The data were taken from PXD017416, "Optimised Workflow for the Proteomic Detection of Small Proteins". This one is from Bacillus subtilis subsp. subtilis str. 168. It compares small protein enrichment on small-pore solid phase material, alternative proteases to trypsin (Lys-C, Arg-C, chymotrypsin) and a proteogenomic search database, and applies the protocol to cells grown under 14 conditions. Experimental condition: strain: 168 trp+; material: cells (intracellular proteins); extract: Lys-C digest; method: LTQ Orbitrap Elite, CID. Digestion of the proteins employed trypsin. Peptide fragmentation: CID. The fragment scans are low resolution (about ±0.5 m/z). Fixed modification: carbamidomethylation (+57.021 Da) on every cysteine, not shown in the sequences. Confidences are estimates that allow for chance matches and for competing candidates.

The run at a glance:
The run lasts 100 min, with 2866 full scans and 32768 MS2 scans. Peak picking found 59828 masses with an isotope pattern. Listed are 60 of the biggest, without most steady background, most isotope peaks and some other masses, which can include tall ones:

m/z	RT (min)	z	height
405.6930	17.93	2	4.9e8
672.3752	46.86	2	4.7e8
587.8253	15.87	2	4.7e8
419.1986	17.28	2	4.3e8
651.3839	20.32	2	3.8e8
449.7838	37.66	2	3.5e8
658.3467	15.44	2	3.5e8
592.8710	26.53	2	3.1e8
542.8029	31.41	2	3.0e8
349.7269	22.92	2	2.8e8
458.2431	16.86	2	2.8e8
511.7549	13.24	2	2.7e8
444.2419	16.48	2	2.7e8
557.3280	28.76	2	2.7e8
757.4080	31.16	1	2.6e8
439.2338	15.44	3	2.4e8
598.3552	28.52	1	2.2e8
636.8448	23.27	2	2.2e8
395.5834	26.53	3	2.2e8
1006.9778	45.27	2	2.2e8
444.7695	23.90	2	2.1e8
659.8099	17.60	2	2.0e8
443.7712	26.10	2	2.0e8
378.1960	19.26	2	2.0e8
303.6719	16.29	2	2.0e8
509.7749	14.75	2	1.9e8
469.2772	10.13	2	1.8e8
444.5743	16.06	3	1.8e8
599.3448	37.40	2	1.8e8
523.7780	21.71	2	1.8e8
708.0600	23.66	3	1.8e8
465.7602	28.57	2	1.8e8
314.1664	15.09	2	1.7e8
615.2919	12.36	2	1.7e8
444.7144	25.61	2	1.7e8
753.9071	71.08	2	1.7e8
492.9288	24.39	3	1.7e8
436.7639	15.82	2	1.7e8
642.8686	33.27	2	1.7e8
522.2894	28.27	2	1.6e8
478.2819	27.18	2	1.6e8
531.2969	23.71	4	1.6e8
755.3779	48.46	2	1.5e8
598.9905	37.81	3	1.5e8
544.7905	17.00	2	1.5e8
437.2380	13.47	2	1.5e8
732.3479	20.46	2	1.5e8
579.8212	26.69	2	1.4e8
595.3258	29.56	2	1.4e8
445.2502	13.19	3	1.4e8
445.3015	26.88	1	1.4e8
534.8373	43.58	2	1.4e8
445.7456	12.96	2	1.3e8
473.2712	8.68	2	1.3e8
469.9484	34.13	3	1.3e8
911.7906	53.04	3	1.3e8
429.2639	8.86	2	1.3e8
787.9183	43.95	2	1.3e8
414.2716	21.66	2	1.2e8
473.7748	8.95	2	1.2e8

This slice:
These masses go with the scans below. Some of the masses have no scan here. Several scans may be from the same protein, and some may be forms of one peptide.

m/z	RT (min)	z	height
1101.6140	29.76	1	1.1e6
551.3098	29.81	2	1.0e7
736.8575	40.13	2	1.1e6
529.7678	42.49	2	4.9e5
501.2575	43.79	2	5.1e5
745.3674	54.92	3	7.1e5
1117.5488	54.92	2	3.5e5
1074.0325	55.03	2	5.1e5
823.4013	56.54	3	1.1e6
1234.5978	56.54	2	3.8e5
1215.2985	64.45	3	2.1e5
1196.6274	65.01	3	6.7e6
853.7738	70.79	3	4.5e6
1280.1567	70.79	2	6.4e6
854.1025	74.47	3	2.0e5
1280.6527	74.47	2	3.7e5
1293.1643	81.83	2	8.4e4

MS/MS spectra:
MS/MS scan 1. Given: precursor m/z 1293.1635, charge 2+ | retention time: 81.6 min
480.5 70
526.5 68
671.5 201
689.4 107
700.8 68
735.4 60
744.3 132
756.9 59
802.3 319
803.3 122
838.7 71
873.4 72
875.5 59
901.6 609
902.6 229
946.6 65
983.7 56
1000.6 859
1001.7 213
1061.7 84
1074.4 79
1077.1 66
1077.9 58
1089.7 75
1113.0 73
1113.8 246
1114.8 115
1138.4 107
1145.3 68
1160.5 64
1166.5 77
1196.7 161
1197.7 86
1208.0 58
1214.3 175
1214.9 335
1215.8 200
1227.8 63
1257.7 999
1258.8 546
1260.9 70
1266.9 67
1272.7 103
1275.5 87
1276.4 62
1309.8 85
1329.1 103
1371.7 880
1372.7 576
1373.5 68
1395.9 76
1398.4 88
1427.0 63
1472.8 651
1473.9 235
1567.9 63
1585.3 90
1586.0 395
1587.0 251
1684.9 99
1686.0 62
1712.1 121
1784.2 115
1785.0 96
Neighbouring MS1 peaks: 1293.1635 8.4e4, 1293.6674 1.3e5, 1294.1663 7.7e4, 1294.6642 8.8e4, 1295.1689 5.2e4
Plausible peptides:
- (+26.02)-YSPDSIIVVLTNPVDAMTYAVYK (0.80)
From: Malate dehydrogenase (mdh, P49814), if the peptide is right
Assigned peaks:
- y4, 480.5
- b6-H2O, 671.5
- b6, 689.4
- y6, 744.3
- b7, 802.3
- b7 isotope, 803.3
- a8, 873.4
- y7, 875.5
- b8, 901.6
- b8 isotope, 902.6
- y8, 946.6
- b9-NH3, 983.7
- b9, 1000.6
- b9 isotope, 1001.7
- y9, 1061.7
- b10, 1113.8
- b10 isotope, 1114.8
- y10, 1160.5
- b11-H2O, 1196.7
- b11-H2O isotope, 1197.7
- b11, 1214.9
- b11 isotope, 1215.8
- y11, 1257.7
- y11 isotope, 1258.8
- y12, 1371.7
- y12 isotope, 1372.7
- y13, 1472.8
- y13 isotope, 1473.9
- y14-H2O, 1567.9
- y14, 1586.0
- y14 isotope, 1587.0
- y15, 1684.9
- y15 isotope, 1686.0
- y16, 1784.2

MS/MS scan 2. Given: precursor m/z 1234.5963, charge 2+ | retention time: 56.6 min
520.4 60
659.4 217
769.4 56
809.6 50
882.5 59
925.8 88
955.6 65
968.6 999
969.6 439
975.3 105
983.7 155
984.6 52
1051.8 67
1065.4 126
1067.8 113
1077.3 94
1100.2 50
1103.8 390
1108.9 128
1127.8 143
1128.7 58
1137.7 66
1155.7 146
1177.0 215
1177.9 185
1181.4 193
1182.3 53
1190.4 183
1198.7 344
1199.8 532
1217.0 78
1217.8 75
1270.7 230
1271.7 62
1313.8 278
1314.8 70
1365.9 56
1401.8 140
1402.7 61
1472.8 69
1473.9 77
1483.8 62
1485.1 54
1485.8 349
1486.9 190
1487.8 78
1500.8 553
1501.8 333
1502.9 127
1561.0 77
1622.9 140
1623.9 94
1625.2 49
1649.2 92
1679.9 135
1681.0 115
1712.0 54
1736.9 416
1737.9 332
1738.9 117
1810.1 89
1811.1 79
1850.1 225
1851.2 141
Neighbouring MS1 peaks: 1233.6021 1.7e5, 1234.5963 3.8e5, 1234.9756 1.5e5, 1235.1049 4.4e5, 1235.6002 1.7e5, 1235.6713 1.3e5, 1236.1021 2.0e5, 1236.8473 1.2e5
Plausible peptides:
- DVTGFVLGGHGDDMVPLVRYSYA (0.99)
From: Malate dehydrogenase (mdh, P49814)
Assigned peaks:
- b5, 520.4
- y5, 659.4
- y17++, 925.8
- a10, 955.6
- y8, 968.6
- y8 isotope, 969.6
- y18++, 975.3
- b10, 983.7
- b10 isotope, 984.6
- b20++, 1065.4
- y9, 1067.8
- y20++, 1077.3
- b21++, 1108.9
- y21++, 1127.8
- b12-H2O, 1137.7
- b12, 1155.7
- b22++, 1190.4
- y10, 1198.7
- b13, 1270.7
- b13 isotope, 1271.7
- y11, 1313.8
- y11 isotope, 1314.8
- b14, 1401.8
- b14 isotope, 1402.7
- a15, 1472.8
- b15-NH3, 1483.8
- y13, 1485.8
- y13 isotope, 1486.9
- b15, 1500.8
- b15 isotope, 1501.8
- y14, 1622.9
- y14 isotope, 1623.9
- y15, 1679.9
- y15 isotope, 1681.0
- y16, 1736.9
- y16 isotope, 1737.9
- b18, 1810.1
- b18 isotope, 1811.1
- y17, 1850.1
- y17 isotope, 1851.2

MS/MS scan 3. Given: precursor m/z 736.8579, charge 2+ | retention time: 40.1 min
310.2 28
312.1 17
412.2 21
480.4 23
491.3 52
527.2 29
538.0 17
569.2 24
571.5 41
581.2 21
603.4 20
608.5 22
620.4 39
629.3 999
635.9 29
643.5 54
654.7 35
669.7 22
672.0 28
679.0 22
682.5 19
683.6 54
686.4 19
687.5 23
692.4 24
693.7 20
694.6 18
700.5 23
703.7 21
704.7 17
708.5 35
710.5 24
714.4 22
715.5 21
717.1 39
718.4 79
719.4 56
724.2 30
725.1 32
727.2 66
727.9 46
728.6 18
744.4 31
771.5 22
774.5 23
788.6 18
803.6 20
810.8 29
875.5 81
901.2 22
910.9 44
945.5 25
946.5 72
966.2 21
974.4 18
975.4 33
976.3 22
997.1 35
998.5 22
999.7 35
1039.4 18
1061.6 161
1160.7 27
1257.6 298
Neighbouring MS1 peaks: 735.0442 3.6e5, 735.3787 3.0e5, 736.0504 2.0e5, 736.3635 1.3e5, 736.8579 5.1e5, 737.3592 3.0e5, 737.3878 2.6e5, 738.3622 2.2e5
Plausible peptides:
- TNPVDAMTYAVYK (0.99)
From: Malate dehydrogenase (mdh, P49814)
Assigned peaks:
- y2, 310.2
- b4, 412.2
- y4, 480.4
- b5, 527.2
- b6-NH3, 581.2
- y11++, 629.3
- y5, 643.5
- prec-H2O++, 727.9
- y6, 744.4
- y7, 875.5
- y8, 946.5
- b9-H2O, 975.4
- b9-H2O isotope, 976.3
- y9, 1061.6
- y10, 1160.7
- y11, 1257.6

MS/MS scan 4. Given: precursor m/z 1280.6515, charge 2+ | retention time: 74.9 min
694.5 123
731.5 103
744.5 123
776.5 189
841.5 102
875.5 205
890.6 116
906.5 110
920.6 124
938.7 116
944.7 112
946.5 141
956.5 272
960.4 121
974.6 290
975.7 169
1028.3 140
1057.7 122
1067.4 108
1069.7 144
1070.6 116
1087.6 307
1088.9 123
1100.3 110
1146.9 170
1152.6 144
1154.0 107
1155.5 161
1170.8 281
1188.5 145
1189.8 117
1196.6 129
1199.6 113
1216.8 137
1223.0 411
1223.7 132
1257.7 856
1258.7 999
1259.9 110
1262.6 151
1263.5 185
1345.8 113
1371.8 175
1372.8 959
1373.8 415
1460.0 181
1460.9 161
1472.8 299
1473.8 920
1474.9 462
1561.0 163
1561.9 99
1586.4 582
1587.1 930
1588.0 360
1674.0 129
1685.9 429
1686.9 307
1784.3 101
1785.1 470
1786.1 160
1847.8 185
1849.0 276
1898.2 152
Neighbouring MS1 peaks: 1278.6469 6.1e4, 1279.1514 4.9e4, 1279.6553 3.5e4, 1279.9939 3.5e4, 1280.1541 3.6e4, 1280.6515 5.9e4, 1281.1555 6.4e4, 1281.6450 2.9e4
Compared with scan 3, this peptide measures about 1087.59 Da heavier. The peaks in common include that scan's y6, y8 and y11.
Plausible peptides:
- YSPDSIIVVLTN(+0.98)PVDAMTYAVYK (0.95)
From: Malate dehydrogenase (mdh, P49814)
Assigned peaks:
- y6, 744.5
- b7, 776.5
- y7 or b8, 875.5
- y8, 946.5
- b9-H2O, 956.5
- b9, 974.6
- b9 isotope, 975.7
- b10-H2O, 1069.7
- b10-H2O isotope, 1070.6
- b10, 1087.6
- b11-H2O, 1170.8
- y11, 1257.7
- y12, 1372.8
- y12 isotope, 1373.8
- y13, 1473.8
- y13 isotope, 1474.9
- y14, 1587.1
- y14 isotope, 1588.0
- y15, 1685.9
- y15 isotope, 1686.9
- y16, 1785.1
- y16 isotope, 1786.1
- y17, 1898.2

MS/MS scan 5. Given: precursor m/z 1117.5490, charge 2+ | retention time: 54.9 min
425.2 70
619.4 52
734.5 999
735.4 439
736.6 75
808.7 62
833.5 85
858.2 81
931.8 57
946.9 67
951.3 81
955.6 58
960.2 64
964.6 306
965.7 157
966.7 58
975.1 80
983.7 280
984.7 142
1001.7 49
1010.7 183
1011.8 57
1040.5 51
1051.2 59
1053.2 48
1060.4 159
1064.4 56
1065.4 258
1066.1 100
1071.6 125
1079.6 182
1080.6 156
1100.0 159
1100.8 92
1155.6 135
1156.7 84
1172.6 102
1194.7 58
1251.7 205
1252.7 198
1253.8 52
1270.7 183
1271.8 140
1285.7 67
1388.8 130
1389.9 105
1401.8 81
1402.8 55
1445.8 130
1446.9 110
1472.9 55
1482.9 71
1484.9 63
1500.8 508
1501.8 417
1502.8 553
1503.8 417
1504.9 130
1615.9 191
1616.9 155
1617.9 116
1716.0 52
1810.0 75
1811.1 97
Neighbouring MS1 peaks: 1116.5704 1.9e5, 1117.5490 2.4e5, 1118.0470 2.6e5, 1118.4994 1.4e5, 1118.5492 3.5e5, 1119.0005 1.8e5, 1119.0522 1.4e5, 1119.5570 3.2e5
Compared with scan 2, this peptide measures about 234.09 Da lighter. Recurring here: that scan's b10, b12, b13, b14, b15, b18 and b20++. Shifted by that mass: that scan's y5 to 425.2 (y3 here), y8 to 734.5 (y6 here), y9 to 833.5 (y7 here), y10 to 964.6 (y8 here), y11 to 1079.6 (y9 here).
Plausible peptides:
- DVTGFVLGGHGDDMVPLVRYS (0.99)
From: Malate dehydrogenase (mdh, P49814)
Assigned peaks:
- y3, 425.2
- b6, 619.4
- y6, 734.5
- y6 isotope, 735.4
- y15++, 808.7
- y7, 833.5
- y16++, 858.2
- y17++, 931.8
- a10, 955.6
- y18++, 960.2
- y8, 964.6
- y8 isotope, 965.7
- b10, 983.7
- b10 isotope, 984.7
- y19-H2O++, 1001.7
- y19++, 1010.7
- b11, 1040.5
- y20-H2O++, 1051.2
- y20++, 1060.4
- b20++, 1065.4
- y9, 1079.6
- y9 isotope, 1080.6
- b12, 1155.6
- b12 isotope, 1156.7
- y10, 1194.7
- y11, 1251.7
- y11 isotope, 1252.7
- b13, 1270.7
- b13 isotope, 1271.8
- y12, 1388.8
- y12 isotope, 1389.9
- b14, 1401.8
- b14 isotope, 1402.8
- y13, 1445.8
- y13 isotope, 1446.9
- b15-H2O, 1482.9
- y14-H2O, 1484.9
- b15, 1500.8
- b15 isotope, 1501.8
- y14, 1502.8
- y14 isotope, 1503.8
- y15, 1615.9
- y15 isotope, 1616.9
- b18, 1810.0
- b18 isotope, 1811.1

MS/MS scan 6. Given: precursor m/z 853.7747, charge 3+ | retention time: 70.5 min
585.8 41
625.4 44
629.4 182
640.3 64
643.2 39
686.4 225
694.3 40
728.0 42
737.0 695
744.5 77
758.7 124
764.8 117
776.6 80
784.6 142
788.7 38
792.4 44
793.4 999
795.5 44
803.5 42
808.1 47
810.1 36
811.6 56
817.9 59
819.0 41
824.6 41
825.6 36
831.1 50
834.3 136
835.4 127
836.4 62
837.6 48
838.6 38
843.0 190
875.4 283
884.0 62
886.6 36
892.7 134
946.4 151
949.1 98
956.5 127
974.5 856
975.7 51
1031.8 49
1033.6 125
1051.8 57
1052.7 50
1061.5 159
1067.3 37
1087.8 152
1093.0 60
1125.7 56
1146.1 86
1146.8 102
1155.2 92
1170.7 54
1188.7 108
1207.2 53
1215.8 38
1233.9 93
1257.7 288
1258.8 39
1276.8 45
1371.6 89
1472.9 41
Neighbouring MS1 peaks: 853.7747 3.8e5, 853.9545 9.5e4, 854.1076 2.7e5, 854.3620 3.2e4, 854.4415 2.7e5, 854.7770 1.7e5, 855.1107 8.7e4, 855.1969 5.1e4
Against scan 4, this peptide measures about 0.99 Da lighter. Shared peaks include scan 4's b9, y6, y8 and y11.
Plausible peptides:
- YSPDSIIVVLTNPVDAMTYAVYK (0.99)
From: Malate dehydrogenase (mdh, P49814)
Assigned peaks:
- b11-H2O++, 585.8
- y5-H2O, 625.4
- y11++, 629.4
- y12++, 686.4
- y13++, 737.0
- y6, 744.5
- y14-H2O++, 784.6
- y14++, 793.4
- y15++ or b16++, 843.0
- y7 or b8, 875.4
- y16++, 892.7
- y8, 946.4
- y17++, 949.1
- b9-H2O, 956.5
- b9, 974.5
- b9 isotope, 975.7
- y9, 1061.5
- b21++, 1125.7
- y21-H2O++, 1146.1
- y21++, 1155.2
- b11, 1188.7
- b22++, 1207.2
- y11, 1257.7
- y11 isotope, 1258.8
- y12, 1371.6
- y13, 1472.9

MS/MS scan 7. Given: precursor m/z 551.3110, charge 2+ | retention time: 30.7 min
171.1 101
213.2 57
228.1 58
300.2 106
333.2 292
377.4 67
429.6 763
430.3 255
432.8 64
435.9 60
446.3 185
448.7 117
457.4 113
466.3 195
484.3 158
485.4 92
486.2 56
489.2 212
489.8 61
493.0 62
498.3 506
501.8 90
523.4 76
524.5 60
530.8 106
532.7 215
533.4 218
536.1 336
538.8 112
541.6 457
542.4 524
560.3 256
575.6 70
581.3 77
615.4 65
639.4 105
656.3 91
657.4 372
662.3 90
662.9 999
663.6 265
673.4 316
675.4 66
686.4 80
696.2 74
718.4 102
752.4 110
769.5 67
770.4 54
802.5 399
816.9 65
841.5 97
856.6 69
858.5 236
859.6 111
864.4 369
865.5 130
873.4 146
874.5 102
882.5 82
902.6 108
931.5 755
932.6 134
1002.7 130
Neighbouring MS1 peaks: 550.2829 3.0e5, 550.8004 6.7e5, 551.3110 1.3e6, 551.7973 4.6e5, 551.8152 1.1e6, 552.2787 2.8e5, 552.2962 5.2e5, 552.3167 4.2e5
Plausible peptides:
- VAEELNLSVK (0.99)
From: Malate dehydrogenase (mdh, P49814)
Assigned peaks:
- b2, 171.1
- y2-H2O, 228.1
- b3, 300.2
- y3, 333.2
- y4, 446.3
- y8++, 466.3
- y9++, 501.8
- prec-H2O++, 542.4
- y5, 560.3
- b6-NH3, 639.4
- b6, 656.3
- y6, 673.4
- b7-NH3, 752.4
- b7, 769.5
- y7, 802.5
- b8, 856.6
- y8, 931.5
- y8 isotope, 932.6
- y9, 1002.7

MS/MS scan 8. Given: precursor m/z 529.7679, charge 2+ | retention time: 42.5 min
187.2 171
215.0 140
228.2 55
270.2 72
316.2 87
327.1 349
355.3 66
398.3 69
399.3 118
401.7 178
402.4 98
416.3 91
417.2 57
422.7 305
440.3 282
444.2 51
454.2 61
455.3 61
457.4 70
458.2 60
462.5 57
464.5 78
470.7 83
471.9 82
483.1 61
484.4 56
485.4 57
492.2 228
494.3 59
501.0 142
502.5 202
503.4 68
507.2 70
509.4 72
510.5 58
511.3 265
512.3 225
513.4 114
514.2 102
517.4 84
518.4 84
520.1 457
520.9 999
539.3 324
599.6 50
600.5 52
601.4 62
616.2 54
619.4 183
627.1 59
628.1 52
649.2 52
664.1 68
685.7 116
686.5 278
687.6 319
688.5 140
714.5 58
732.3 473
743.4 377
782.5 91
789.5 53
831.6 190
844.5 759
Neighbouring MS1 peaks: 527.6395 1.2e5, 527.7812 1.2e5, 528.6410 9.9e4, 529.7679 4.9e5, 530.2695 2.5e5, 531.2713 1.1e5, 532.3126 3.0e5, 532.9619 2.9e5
Compared with scan 5, this peptide measures about 1175.56 Da lighter. Shared peaks include that scan's b6. Moved by the same mass, divided by the ion's charge: that scan's y14 to 327.1 (y4 here), y15 to 440.3 (y5 here), y19++ to 422.7 (y9++ here).
Plausible peptides:
- DVTGFVLGGHG (0.99)
From: Malate dehydrogenase (mdh, P49814)
Assigned peaks:
- a2, 187.2
- b2, 215.0
- b3, 316.2
- y4, 327.1
- b4-H2O, 355.3
- y9++, 422.7
- y5, 440.3
- prec-H2O++, 520.9
- y6, 539.3
- b6-H2O, 601.4
- b6, 619.4
- y7, 686.5
- b7-H2O, 714.5
- b7, 732.3
- y8, 743.4
- b8, 789.5
- y9, 844.5

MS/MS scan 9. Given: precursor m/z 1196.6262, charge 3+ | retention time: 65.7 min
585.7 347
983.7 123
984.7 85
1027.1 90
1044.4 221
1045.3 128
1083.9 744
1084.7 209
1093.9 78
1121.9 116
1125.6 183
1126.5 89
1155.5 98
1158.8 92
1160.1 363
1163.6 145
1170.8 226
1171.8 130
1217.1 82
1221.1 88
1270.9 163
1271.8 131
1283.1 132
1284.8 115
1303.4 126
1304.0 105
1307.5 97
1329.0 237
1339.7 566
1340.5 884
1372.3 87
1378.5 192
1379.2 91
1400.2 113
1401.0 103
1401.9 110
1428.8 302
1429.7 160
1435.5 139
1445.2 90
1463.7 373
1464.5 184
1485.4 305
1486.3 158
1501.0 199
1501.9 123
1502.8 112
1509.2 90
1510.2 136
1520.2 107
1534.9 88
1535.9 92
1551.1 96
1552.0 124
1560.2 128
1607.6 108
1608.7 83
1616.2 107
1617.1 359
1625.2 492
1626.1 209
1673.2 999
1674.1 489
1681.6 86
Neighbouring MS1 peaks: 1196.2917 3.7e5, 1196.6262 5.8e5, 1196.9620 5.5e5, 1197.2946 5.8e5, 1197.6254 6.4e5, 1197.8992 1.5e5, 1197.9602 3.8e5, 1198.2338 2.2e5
Plausible peptides: not identified

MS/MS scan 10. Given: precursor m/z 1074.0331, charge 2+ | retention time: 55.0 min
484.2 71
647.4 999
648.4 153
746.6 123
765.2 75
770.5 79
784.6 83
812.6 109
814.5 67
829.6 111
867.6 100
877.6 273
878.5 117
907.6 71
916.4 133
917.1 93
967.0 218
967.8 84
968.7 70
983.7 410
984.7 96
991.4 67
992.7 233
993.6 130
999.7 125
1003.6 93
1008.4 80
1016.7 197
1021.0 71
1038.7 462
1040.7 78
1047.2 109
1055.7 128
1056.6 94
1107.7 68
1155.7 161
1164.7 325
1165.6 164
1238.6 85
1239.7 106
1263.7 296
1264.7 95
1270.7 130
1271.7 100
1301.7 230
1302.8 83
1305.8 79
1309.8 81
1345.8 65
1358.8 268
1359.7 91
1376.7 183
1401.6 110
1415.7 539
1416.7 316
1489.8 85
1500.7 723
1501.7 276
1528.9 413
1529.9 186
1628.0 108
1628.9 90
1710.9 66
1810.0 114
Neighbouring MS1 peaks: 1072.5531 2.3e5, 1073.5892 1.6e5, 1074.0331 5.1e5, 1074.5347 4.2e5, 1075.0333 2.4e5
Compared with scan 5, this peptide measures about 87.03 Da lighter. Shared peaks include that scan's b11, b12, b13, b14, b15 and b18. Shifted by that mass: scan 5's y6 to 647.4 (y5 here), y7 to 746.6 (y6 here), y8 to 877.6 (y7 here), y9 to 992.7 (y8 here), y10 to 1107.7 (y9 here).
Plausible peptides:
- DVTGFVLGGHGDDMVPLVRY (0.99)
From: Malate dehydrogenase (mdh, P49814)
Assigned peaks:
- y5, 647.4
- y5 isotope, 648.4
- y6, 746.6
- y14++, 765.2
- y15++, 814.5
- y7, 877.6
- y7 isotope, 878.5
- y17-H2O++, 907.6
- y18++, 967.0
- b10 or b19++, 983.7
- y8, 992.7
- y8 isotope, 993.6
- y19++, 1016.7
- b11, 1040.7
- y9, 1107.7
- b12, 1155.7
- y10, 1164.7
- y10 isotope, 1165.6
- b13, 1270.7
- b13 isotope, 1271.7
- y11, 1301.7
- y11 isotope, 1302.8
- y12, 1358.8
- y12 isotope, 1359.7
- b14, 1401.6
- y13, 1415.7
- y13 isotope, 1416.7
- b15, 1500.7
- b15 isotope, 1501.7
- y14, 1528.9
- y14 isotope, 1529.9
- y15, 1628.0
- y15 isotope, 1628.9
- b17, 1710.9
- b18, 1810.0

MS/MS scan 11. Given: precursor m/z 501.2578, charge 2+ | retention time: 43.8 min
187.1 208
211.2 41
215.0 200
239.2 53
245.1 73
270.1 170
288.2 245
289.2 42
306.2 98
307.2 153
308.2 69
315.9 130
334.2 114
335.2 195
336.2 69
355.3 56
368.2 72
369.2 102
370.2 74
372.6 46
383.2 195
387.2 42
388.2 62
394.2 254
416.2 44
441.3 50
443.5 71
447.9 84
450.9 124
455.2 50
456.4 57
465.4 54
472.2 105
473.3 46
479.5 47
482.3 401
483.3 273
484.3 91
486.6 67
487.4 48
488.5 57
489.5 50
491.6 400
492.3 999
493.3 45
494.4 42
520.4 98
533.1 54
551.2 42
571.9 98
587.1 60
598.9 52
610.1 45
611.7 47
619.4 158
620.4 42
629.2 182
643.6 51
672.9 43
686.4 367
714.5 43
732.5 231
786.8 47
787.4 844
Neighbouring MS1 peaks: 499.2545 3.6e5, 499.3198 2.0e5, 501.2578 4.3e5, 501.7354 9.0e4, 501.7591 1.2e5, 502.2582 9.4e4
Compared with scan 8, the neutral mass is about 57.02 Da lighter. Recurring here: that scan's b2, b6 and b7. Shifted by that mass: scan 8's y4 to 270.1 (y3 here), y5 to 383.2 (y4 here), y6 to 482.3 (y5 here), y7 to 629.2 (y6 here), y8 to 686.4 (y7 here).
Plausible peptides:
- DVTGFVLGGH (0.99)
From: Malate dehydrogenase (mdh, P49814)
Assigned peaks:
- a2, 187.1
- b2, 215.0
- y3, 270.1
- a3, 288.2
- b4-H2O, 355.3
- y4, 383.2
- y8++, 394.2
- y5, 482.3
- prec-H2O++, 492.3
- b5, 520.4
- b6, 619.4
- b6 isotope, 620.4
- y6, 629.2
- y7, 686.4
- b7-H2O, 714.5
- b7, 732.5
- y8, 787.4

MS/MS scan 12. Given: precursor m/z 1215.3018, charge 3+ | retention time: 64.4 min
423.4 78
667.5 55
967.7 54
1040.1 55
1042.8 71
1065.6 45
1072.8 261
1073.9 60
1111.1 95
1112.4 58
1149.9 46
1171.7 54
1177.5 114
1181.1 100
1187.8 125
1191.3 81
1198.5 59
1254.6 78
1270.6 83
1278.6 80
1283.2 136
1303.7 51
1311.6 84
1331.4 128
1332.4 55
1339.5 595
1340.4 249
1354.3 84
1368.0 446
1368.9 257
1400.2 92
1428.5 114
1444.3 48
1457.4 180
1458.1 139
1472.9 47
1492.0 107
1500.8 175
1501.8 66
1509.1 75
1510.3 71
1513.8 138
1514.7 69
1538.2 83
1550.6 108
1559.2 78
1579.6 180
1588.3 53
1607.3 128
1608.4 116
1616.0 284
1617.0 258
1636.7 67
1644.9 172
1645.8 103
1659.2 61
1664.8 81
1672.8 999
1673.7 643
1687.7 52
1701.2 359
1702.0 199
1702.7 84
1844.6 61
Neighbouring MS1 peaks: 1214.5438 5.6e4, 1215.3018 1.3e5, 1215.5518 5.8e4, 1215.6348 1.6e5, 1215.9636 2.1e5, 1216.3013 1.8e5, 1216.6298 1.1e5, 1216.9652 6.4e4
Plausible peptides: unassigned

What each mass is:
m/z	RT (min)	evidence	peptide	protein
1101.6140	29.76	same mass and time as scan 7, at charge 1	VAEELNLSVK	mdh
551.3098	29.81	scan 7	VAEELNLSVK	mdh
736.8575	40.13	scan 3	TNPVDAMTYAVYK	mdh
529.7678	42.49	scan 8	DVTGFVLGGHG	mdh
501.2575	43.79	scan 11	DVTGFVLGGH	mdh
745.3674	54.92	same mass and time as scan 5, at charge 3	DVTGFVLGGHGDDMVPLVRYS	mdh
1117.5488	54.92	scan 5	DVTGFVLGGHGDDMVPLVRYS	mdh
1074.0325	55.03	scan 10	DVTGFVLGGHGDDMVPLVRY	mdh
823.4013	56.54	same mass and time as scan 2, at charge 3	DVTGFVLGGHGDDMVPLVRYSYA	mdh
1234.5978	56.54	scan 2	DVTGFVLGGHGDDMVPLVRYSYA	mdh
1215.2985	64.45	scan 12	unassigned	-
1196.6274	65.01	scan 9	unassigned	-
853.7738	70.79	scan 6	YSPDSIIVVLTNPVDAMTYAVYK	mdh
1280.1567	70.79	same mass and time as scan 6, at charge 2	YSPDSIIVVLTNPVDAMTYAVYK	mdh
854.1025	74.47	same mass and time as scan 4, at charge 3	YSPDSIIVVLTN(+0.98)PVDAMTYAVYK	mdh
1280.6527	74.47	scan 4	YSPDSIIVVLTN(+0.98)PVDAMTYAVYK	mdh
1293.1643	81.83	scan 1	(+26.02)-YSPDSIIVVLTNPVDAMTYAVYK (uncertain)	mdh, if the peptide is right

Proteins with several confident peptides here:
- Scans 2, 3, 4, 5, 6, 7, 8, 10 and 11: 8 peptides of Malate dehydrogenase (mdh, P49814). These scans cover residues 114-136 and 161-193 of its 312 residues. Scan 1 may belong here too.